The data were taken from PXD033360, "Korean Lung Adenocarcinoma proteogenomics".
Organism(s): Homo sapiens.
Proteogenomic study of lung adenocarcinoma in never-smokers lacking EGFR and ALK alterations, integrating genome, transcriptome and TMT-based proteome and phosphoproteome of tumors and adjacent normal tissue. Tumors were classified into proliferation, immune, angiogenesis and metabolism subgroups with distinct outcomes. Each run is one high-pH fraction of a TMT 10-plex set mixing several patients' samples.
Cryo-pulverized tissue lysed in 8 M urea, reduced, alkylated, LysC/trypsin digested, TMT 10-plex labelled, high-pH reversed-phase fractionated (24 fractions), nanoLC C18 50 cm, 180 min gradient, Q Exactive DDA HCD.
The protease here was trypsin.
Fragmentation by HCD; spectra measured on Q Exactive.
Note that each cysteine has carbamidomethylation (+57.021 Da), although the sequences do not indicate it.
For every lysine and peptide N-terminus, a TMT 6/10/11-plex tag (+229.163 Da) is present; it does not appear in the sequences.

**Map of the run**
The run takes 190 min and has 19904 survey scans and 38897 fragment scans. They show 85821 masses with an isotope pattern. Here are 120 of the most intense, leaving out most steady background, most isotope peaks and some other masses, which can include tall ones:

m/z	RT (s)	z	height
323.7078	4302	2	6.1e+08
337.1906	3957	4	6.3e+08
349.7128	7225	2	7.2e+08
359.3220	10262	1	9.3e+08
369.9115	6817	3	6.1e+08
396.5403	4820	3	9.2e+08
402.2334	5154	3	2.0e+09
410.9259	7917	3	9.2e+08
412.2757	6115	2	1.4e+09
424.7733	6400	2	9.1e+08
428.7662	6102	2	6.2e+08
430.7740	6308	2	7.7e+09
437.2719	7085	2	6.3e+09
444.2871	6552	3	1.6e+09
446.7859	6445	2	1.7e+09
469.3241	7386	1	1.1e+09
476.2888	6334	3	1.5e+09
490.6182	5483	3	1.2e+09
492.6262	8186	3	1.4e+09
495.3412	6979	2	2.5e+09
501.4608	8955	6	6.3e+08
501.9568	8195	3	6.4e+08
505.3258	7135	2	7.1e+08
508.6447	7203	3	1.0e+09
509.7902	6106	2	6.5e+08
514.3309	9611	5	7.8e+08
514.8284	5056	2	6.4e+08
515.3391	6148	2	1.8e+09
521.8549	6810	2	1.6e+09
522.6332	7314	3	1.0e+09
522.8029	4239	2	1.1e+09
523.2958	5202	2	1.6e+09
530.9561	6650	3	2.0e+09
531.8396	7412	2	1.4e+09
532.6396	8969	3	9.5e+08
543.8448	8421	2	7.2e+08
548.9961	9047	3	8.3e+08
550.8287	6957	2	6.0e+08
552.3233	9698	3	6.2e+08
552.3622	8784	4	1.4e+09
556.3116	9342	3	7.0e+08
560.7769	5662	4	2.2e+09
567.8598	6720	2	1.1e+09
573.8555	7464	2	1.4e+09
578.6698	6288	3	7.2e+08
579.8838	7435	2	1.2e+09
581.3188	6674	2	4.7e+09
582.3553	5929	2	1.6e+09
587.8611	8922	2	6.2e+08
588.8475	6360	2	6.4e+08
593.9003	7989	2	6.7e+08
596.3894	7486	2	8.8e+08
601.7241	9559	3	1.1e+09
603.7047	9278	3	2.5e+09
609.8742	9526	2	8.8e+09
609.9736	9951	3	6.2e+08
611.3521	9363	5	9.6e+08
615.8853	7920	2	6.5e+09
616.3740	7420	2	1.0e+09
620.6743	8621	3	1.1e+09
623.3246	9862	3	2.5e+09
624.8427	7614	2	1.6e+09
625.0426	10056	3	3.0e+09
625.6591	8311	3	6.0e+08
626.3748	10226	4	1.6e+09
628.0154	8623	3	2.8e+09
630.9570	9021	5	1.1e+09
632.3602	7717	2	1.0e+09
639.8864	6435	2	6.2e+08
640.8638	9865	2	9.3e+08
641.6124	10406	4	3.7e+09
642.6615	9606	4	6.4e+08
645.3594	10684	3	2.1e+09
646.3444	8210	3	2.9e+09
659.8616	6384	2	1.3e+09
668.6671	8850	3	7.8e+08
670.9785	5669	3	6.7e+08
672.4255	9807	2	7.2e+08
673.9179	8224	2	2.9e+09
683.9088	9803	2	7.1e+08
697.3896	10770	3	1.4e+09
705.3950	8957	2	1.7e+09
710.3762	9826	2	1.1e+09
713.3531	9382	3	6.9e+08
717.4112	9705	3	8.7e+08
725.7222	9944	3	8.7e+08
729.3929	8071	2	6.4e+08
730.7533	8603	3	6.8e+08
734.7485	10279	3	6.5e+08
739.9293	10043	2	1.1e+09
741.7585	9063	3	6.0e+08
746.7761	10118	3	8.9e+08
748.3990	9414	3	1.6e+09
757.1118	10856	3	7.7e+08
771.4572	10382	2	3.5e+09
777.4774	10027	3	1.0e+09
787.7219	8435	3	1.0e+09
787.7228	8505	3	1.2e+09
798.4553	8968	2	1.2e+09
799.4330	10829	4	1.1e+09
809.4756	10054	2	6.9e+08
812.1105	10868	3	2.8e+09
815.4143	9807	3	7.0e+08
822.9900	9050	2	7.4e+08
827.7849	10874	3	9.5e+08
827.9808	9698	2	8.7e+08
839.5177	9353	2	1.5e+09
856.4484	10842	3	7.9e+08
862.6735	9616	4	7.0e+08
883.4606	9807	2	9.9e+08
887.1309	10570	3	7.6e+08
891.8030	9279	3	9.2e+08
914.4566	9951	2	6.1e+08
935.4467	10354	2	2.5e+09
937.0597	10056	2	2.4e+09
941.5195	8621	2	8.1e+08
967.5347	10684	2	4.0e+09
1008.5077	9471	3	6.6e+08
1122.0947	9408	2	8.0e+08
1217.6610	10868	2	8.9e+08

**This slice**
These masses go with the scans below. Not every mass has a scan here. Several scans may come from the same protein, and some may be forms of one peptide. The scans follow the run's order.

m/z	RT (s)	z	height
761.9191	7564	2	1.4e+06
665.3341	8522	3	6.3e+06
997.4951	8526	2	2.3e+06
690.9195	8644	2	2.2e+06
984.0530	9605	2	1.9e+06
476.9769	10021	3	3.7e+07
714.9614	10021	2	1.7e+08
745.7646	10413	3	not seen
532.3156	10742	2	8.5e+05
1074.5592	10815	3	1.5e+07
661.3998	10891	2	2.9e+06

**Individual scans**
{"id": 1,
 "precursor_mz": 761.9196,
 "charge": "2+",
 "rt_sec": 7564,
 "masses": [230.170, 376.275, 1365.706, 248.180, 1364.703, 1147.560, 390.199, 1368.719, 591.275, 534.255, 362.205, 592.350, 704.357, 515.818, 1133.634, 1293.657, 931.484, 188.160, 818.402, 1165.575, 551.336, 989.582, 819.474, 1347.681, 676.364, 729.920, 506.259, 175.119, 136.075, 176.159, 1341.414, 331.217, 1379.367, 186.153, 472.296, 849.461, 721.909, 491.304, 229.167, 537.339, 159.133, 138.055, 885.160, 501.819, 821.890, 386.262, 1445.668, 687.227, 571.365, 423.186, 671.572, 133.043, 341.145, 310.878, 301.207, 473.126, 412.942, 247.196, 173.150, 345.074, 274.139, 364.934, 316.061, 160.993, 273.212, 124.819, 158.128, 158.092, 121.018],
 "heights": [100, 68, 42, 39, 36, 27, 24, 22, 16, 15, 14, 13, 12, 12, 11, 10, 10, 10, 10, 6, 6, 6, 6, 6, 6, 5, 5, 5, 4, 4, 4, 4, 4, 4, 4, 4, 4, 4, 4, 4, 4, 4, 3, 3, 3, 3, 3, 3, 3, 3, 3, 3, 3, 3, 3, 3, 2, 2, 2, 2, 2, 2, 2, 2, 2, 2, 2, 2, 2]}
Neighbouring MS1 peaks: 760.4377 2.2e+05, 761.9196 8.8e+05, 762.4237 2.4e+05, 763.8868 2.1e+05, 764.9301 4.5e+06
Peak identities: 376.28: y1 +K, 491.30: y2 +D, 592.35: y3 +T, 819.47: y6 +GGL, 989.58: y8 +GL, 1133.63: y10 +GS, 390.20: b1 +C, 534.26: b3 +GS, 591.28: b4 +G, 704.36: b5 +L, 818.40: b7 +GG, 931.48: b8 +L, 1147.56: b10 +TD, 362.21: a1, 506.26: a3, 676.36: a5, 133.04: imm(C(cam)), 230.17: whole tag
Proposed peptides:
- CGSGLGGLTDK, almost certain
Protein: Purine nucleoside phosphorylase (PNP, P00491)

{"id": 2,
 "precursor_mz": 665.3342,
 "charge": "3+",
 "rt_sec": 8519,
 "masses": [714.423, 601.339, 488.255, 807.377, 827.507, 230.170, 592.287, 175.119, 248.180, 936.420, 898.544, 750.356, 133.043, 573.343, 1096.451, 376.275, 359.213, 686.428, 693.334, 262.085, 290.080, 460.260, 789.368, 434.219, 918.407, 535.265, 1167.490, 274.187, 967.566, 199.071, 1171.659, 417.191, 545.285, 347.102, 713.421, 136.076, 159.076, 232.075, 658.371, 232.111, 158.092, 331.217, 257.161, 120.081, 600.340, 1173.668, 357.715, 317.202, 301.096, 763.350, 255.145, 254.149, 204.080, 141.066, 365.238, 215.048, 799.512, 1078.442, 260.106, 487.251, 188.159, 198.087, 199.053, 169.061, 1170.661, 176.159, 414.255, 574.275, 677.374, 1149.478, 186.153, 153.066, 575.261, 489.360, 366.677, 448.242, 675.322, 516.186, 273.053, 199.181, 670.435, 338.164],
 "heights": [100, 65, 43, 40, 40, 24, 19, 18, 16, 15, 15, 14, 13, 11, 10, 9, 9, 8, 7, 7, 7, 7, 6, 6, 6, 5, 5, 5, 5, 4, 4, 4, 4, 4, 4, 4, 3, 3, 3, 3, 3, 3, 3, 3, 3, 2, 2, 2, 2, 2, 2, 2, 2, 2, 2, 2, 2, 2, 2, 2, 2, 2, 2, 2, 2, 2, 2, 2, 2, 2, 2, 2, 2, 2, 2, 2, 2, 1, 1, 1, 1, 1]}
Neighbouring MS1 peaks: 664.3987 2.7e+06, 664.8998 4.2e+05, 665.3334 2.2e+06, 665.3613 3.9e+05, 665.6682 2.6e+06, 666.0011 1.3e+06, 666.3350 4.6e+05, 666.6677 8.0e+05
Peak identities: 175.12: y1 +R, 274.19: y2 +V, 434.22: y3 +C, 535.27: y4 +T, 592.29: y5 +G, 693.33: y6 +T, 750.36: y7 +G, 807.38: y8 +G, 936.42: y9 +E, 1096.45: y10 +C, 1167.49: y11 +A, 359.21: b1 +E, 488.26: b2 +E, 601.34: b3 +I, 714.42: b4 +L, 827.51: b5 +L, 898.54: b6 +A, 158.09: y1-NH3, 257.16: y2-NH3, 417.19: y3-NH3, 574.28: y5-H2O, 575.26: y5-NH3, 675.32: y6-H2O, 338.16: y6-H2O^2+, 366.68: y7-H2O^2+, 789.37: y8-H2O, 918.41: y9-H2O, 1078.44: y10-H2O, 1149.48: y11-H2O, 331.22: a1, 460.26: a2, 573.34: a3, 686.43: a4, 799.51: a5, 141.07: int(GT-H2O), 159.08: int(GT), 204.08: int(AC-CO), 232.08: int(AC), 232.11: int(CV-CO), 260.11: int(CV), 262.09: int(TC), 290.08: int(CE), 347.10: int(CEG), 133.04: imm(C(cam)), 230.17: whole tag
Proposed peptides:
- EEILLACEGGTGTCVR, almost certain
Protein: Adipose-secreted signaling protein (ADISSP, Q9GZN8)

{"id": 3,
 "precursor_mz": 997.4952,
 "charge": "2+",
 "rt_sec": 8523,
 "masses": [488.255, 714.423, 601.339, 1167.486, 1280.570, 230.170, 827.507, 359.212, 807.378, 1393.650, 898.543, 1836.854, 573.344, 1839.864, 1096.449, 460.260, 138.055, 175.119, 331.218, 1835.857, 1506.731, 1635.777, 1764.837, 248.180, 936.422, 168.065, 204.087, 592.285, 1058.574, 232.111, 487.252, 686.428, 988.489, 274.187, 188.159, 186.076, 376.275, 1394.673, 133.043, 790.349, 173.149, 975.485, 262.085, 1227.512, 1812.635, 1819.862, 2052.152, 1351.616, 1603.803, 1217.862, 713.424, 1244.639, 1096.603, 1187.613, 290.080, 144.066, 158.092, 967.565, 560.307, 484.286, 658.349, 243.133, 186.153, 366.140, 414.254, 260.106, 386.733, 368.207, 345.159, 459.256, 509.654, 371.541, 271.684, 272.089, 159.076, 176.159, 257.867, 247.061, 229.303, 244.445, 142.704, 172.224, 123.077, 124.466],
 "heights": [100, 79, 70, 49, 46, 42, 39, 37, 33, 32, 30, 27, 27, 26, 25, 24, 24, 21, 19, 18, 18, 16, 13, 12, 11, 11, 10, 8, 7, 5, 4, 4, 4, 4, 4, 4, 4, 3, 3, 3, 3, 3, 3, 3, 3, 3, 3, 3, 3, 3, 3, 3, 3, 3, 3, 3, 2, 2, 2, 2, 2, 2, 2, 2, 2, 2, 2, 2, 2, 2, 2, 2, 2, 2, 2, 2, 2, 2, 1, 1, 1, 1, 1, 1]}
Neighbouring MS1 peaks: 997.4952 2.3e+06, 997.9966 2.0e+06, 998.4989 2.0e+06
The same neutral mass as scan 2, in a different charge state and at about the same time. The peaks in common include scan 2's b6, y1, y2, y5, y8, y9, y10 and y11.
Peak identities: 175.12: y1 +R, 274.19: y2 +V, 592.29: y5 +GTC, 807.38: y8 +GGT, 936.42: y9 +E, 1096.45: y10 +C, 1167.49: y11 +A, 1280.57: y12 +L, 1393.65: y13 +L, 1506.73: y14 +I, 1635.78: y15 +E, 359.21: b1 +E, 488.26: b2 +E, 601.34: b3 +I, 714.42: b4 +L, 827.51: b5 +L, 898.54: b6 +A, 1058.57: b7 +C, 1187.61: b8 +E, 1244.64: b9 +G, 1819.86: b15, 158.09: y1-NH3, 790.35: y8-NH3, 331.22: a1, 460.26: a2, 573.34: a3, 686.43: a4, 988.49: precursor-H2O^2+, 159.08: int(GT), 232.11: int(CV-CO), 243.13: int(EI), 260.11: int(CV), 262.09: int(TC), 290.08: int(CE), 345.16: int(LAC), 133.04: imm(C(cam)), 230.17: whole tag
Proposed peptides:
- EEILLACEGGTGTCVR, almost certain
Protein: Adipose-secreted signaling protein (ADISSP, Q9GZN8)

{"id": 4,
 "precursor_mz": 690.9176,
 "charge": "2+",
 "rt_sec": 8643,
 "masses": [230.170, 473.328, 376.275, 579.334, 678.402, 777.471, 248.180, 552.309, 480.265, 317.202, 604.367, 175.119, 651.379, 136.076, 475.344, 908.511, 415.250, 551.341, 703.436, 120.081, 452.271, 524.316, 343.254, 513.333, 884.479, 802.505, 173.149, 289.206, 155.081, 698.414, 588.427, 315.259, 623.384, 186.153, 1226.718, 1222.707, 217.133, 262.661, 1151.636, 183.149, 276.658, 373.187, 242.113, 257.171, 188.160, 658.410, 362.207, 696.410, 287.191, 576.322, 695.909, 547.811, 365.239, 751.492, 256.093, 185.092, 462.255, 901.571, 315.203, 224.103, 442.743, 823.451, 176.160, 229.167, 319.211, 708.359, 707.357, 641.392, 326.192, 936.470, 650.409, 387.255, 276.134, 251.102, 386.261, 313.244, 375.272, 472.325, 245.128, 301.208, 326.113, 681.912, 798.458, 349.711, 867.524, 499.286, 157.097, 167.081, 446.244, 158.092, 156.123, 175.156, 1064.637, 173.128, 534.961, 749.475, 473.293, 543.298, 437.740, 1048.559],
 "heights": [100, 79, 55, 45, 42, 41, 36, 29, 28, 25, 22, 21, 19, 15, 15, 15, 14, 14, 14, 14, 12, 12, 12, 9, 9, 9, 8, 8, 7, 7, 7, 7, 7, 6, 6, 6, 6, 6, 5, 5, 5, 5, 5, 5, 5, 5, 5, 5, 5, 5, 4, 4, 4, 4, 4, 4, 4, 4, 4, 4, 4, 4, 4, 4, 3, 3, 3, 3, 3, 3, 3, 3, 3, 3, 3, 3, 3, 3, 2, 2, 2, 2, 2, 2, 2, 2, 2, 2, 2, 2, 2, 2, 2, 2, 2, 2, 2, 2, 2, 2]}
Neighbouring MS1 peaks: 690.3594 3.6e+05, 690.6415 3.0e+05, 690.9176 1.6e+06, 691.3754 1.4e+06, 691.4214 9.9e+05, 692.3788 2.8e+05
Peak identities: 376.28: y1 +K, 473.33: y2 +P, 604.37: y3 +M, 703.44: y4 +V, 802.51: y5 +V, 901.57: y6 +V, 1064.64: y7 +Y, 317.20: b1 +S, 480.27: b2 +Y, 579.33: b3 +V, 678.40: b4 +V, 777.47: b5 +V, 908.51: b6 +M, 462.26: b2-H2O, 289.21: a1, 452.27: a2, 551.34: a3, 650.41: a4, 749.48: a5, 681.91: precursor-H2O^2+, 362.21: int(YVV), 136.08: imm(Y), 230.17: whole tag
Proposed peptides:
- SYVVVMPK, almost certain
Protein: Heterogeneous nuclear ribonucleoprotein L (HNRNPL, P14866)

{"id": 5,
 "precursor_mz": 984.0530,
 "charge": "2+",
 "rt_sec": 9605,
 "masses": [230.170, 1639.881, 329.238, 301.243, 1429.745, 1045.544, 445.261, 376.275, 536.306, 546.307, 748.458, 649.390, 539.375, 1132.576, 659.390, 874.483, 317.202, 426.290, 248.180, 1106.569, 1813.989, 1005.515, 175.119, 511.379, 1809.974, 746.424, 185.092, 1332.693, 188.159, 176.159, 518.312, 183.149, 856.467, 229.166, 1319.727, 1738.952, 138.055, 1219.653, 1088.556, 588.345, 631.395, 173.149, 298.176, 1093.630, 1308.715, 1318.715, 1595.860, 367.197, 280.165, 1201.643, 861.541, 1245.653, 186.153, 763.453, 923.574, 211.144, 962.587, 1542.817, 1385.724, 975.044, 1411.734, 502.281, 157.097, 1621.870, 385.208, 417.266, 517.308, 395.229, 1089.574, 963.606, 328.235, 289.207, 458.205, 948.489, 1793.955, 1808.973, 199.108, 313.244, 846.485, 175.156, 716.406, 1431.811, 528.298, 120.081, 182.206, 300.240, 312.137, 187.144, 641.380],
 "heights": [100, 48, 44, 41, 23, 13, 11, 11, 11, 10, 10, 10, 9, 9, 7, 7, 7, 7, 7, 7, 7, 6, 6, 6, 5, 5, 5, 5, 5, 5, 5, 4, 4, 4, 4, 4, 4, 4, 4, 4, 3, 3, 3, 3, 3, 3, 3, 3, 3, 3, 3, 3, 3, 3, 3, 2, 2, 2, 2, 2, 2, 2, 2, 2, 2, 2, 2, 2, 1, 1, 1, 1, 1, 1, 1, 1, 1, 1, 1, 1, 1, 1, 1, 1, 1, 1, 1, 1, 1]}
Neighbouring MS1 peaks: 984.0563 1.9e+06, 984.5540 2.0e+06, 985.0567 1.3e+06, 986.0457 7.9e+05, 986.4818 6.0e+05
Peak identities: 376.28: y1 +K, 536.31: y2 +C, 649.39: y3 +L, 748.46: y4 +V, 861.54: y5 +I, 962.59: y6 +T, 1093.63: y7 +M, 1308.72: y9 +SQ, 317.20: b1 +S, 445.26: b2 +Q, 546.31: b3 +T, 659.39: b4 +L, 746.42: b5 +S, 874.48: b6 +Q, 1005.52: b7 +M, 1106.57: b8 +T, 1219.65: b9 +I, 1318.72: b10 +V, 1431.81: b11 +L, 528.30: b3-H2O, 641.38: b4-H2O, 856.47: b6-H2O, 1088.56: b8-H2O, 1201.64: b9-H2O, 289.21: a1, 417.27: a2, 518.31: a3, 631.40: a4, 846.49: a6, 975.04: precursor-H2O^2+, 230.17: whole tag, 1319.73: b10 M+1
Proposed peptides:
- SQTLSQMTIVLCK, almost certain
Protein: Protein FAM114A2 (FAM114A2, Q9NRY5)

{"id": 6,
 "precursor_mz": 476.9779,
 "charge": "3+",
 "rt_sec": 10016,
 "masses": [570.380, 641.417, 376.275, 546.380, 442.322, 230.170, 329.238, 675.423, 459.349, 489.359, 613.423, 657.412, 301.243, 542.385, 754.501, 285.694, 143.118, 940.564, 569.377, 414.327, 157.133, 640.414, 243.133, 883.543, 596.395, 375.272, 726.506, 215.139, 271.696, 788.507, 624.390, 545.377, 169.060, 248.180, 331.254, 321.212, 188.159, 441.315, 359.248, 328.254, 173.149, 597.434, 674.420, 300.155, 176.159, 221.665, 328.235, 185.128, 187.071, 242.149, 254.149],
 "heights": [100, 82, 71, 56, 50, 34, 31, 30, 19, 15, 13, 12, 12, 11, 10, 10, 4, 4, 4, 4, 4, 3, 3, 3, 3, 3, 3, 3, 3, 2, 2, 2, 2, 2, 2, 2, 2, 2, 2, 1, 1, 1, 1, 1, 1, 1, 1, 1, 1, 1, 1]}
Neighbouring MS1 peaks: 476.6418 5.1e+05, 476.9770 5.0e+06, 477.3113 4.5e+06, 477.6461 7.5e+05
Peak identities: 376.28: y1 +K, 489.36: y2 +L, 546.38: y3 +G, 675.42: y4 +E, 788.51: y5 +L, 329.24: b1 +V, 442.32: b2 +L, 570.38: b3 +Q, 641.42: b4 +A, 754.50: b5 +L, 883.54: b6 +E, 940.56: b7 +G, 359.25: y1-NH3, 657.41: y4-H2O, 624.39: b4-NH3, 301.24: a1, 414.33: a2, 542.39: a3, 613.42: a4, 726.51: a5, 157.13: int(AL-CO), 169.06: int(EG-H2O), 185.13: int(AL), 187.07: int(EG), 215.14: int(LE-CO), 242.15: int(LQ), 243.13: int(LE), 300.16: int(LEG), 230.17: whole tag
Proposed peptides:
- VLQALEGLK, almost certain
Protein: Small ribosomal subunit protein eS19 (RPS19, P39019)

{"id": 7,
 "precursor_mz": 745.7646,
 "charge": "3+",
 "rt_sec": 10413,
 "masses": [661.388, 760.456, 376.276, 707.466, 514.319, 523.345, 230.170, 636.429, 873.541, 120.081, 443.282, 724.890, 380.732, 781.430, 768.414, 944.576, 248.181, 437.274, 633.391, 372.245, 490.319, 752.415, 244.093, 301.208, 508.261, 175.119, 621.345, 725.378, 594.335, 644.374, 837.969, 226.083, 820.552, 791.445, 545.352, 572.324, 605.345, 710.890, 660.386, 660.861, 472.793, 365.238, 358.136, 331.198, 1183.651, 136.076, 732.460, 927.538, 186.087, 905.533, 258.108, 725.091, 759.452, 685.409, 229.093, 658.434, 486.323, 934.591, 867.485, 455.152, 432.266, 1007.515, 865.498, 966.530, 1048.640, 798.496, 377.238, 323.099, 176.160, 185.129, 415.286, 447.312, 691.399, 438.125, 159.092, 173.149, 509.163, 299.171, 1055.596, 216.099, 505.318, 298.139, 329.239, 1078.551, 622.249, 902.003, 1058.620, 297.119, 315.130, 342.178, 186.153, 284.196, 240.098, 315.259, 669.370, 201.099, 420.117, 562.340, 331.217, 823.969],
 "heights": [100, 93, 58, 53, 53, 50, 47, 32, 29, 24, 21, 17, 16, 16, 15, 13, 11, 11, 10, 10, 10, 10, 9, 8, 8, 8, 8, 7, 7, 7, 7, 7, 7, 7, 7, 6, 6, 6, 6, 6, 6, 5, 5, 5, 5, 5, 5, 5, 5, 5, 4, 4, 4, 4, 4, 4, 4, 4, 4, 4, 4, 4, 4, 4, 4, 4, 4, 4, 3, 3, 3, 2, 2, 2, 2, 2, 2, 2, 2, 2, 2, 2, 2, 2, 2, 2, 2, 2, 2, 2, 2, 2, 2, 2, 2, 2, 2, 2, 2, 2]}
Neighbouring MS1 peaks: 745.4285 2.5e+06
Peak identities: 376.28: y1 +K, 523.35: y2 +F, 636.43: y3 +L, 707.47: y4 +A, 820.55: y5 +I, 934.59: y6 +N, 1048.64: y7 +N, 301.21: b1 +A, 372.25: b2 +A, 443.28: b3 +A, 514.32: b4 +A, 661.39: b5 +F, 760.46: b6 +V, 873.54: b7 +L, 944.58: b8 +A, 1058.62: b9 +N, 415.29: a3, 486.32: a4, 633.39: a5, 732.46: a6, 185.13: int(LA), 186.09: int(AN), 201.10: int(NN-CO), 216.10: int(NE-CO), 226.08: int(NE-H2O), 229.09: int(NN), 244.09: int(NE), 284.20: int(VLA), 297.12: int(ANE-H2O), 299.17: int(LAN), 315.13: int(ANE), 342.18: int(NNI), 358.14: int(NEN), 120.08: imm(F), 230.17: whole tag
Proposed peptides:
- AAAAFVLANENNIALFK, almost certain
Protein: Ran-binding protein 6 (RANBP6, O60518)

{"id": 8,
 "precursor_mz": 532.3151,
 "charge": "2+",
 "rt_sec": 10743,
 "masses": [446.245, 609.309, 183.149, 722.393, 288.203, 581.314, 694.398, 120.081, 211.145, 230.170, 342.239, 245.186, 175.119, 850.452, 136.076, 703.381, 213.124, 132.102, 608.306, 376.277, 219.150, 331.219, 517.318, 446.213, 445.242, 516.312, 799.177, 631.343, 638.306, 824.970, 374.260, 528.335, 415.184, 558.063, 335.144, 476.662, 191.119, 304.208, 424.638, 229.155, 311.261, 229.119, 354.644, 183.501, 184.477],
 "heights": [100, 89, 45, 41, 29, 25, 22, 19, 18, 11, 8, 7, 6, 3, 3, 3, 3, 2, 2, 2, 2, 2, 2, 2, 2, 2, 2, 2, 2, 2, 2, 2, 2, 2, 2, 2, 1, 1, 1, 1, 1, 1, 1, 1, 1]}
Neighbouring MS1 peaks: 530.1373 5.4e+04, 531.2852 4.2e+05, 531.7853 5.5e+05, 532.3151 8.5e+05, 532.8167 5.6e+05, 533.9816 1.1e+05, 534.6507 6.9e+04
Peak identities: 132.10: y1 +L, 245.19: y2 +L, 342.24: y3 +P, 331.22: b1 +T, 446.25: b2 +D, 609.31: b3 +Y, 722.39: b4 +I, 581.31: a3, 694.40: a4, 183.15: int(IP-CO), 211.15: int(IP), 136.08: imm(Y), 230.17: whole tag
Proposed peptides:
- TDYIPLL, almost certain
Protein: Microtubule-associated protein 4 (MAP4, P27816)

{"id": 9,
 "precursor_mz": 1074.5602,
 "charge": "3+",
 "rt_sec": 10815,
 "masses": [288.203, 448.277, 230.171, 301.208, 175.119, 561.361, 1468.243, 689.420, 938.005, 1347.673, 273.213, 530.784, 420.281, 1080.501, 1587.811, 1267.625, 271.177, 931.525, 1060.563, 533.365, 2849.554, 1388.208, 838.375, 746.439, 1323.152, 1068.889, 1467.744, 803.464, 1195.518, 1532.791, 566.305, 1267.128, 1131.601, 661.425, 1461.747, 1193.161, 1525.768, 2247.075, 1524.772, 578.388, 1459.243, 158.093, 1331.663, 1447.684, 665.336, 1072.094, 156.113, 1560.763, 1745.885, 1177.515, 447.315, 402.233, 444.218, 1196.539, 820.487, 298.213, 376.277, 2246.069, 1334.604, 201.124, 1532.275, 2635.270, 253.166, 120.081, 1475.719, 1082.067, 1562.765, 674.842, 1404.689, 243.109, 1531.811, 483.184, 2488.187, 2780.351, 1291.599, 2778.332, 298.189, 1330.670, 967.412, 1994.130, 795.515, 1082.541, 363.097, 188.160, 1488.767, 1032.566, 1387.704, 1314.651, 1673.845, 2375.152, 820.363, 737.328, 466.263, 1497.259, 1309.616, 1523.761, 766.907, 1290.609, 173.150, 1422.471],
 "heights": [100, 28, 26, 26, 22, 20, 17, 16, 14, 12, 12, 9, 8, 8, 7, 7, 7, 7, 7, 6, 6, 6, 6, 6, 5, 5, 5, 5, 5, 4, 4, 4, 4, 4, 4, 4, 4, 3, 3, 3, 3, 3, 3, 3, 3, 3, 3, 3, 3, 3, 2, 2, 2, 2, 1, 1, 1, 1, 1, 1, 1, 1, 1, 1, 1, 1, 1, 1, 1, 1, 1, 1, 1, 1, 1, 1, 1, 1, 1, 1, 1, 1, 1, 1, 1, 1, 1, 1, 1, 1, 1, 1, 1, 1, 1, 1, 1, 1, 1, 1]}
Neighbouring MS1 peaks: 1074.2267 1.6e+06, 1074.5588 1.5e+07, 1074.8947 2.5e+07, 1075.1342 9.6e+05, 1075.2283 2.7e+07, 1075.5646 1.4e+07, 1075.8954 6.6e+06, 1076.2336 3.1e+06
Peak identities: 175.12: y1 +R, 288.20: y2 +I, 737.33: y6, 838.38: y7 +T, 967.41: y8 +E, 1080.50: y9 +L, 1195.52: y10 +D, 938.01: y16^2+, 1267.13: y23^2+, 1387.70: y25^2+ +LQ, 301.21: b1 +A, 448.28: b2 +F, 561.36: b3 +L, 689.42: b4 +Q, 746.44: b5 +G, 803.46: b6 +G, 931.53: b7 +Q, 1060.56: b8 +E, 1131.60: b9 +A, 1347.67: b11 +TD, 1531.81: b13 +IA, 1467.74: b25^2+, 158.09: y1-NH3, 271.18: y2-NH3, 820.36: y7-H2O, 1177.52: y10-H2O, 1334.60: y11-NH3, 1447.68: y12-NH3, 1560.76: y13-NH3, 1673.85: y14-NH3, 273.21: a1, 420.28: a2, 533.37: a3, 661.43: a4, 1032.57: a8, 1068.89: precursor-NH3^3+, 243.11: int(QGG), 298.21: int(IAL), 363.10: int(CSD), 120.08: imm(F), 230.17: whole tag, 1267.63: y23^2+ M+1, 1468.24: b25^2+ M+1
Proposed peptides:
- AFLQGGQEATDIALLLRDLETSCSDIR, almost certain
Protein: Dynactin subunit 1 (DCTN1, Q14203)

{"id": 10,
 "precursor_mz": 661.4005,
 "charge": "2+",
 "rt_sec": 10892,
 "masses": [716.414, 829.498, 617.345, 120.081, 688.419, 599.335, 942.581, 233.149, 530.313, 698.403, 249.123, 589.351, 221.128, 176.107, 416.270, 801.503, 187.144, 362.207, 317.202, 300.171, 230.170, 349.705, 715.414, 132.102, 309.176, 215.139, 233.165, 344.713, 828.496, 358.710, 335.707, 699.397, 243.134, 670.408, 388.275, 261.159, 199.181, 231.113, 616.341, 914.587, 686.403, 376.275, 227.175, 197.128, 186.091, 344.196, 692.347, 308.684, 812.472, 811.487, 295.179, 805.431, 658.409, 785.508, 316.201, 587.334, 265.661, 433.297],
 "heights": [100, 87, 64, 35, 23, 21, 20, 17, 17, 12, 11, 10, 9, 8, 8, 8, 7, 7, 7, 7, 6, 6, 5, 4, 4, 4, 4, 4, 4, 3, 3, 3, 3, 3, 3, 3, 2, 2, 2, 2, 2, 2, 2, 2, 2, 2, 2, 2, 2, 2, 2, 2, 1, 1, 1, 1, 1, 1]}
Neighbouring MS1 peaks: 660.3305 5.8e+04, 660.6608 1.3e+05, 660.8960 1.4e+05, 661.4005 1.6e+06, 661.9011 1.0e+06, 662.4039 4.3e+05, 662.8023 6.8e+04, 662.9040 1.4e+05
Peak identities: 132.10: y1 +I, 233.15: y2 +T, 317.20: b1 +S, 416.27: b2 +V, 530.31: b3 +N, 617.35: b4 +S, 716.41: b5 +V, 829.50: b6 +L, 942.58: b7 +L, 215.14: y2-H2O, 362.21: y3-H2O, 599.34: b4-H2O, 698.40: b5-H2O, 811.49: b6-H2O, 812.47: b6-NH3, 388.28: a2, 589.35: a4, 688.42: a5, 801.50: a6, 914.59: a7, 199.18: int(LL-CO), 221.13: int(FT-CO), 227.18: int(LL), 231.11: int(FT-H2O), 233.17: int(LF-CO), 249.12: int(FT), 261.16: int(LF), 120.08: imm(F), 230.17: whole tag
Proposed peptides:
- SVNSVLLFTI, almost certain
Protein: Heterogeneous nuclear ribonucleoprotein L (HNRNPL, P14866)

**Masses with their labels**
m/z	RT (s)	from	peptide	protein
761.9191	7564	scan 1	CGSGLGGLTDK	PNP
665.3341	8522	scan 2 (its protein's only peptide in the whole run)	EEILLACEGGTGTCVR	ADISSP (rests on one peptide)
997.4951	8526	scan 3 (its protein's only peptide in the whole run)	EEILLACEGGTGTCVR	ADISSP (rests on one peptide)
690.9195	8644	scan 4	SYVVVMPK	HNRNPL
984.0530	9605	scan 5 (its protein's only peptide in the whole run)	SQTLSQMTIVLCK	FAM114A2 (rests on one peptide)
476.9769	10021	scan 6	VLQALEGLK	RPS19
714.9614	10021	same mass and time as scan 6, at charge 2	VLQALEGLK	RPS19
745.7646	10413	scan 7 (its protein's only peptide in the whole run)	AAAAFVLANENNIALFK	RANBP6 (rests on one peptide)
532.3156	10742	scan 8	TDYIPLL	MAP4
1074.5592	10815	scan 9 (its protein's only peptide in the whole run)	AFLQGGQEATDIALLLRDLETSCSDIR	DCTN1 (rests on one peptide)
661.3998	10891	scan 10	SVNSVLLFTI	HNRNPL

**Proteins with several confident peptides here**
- Scans 4 and 10: 2 peptides of Heterogeneous nuclear ribonucleoprotein L (HNRNPL, P14866). These scans cover residues 129-136 and 190-199 of its 589 residues.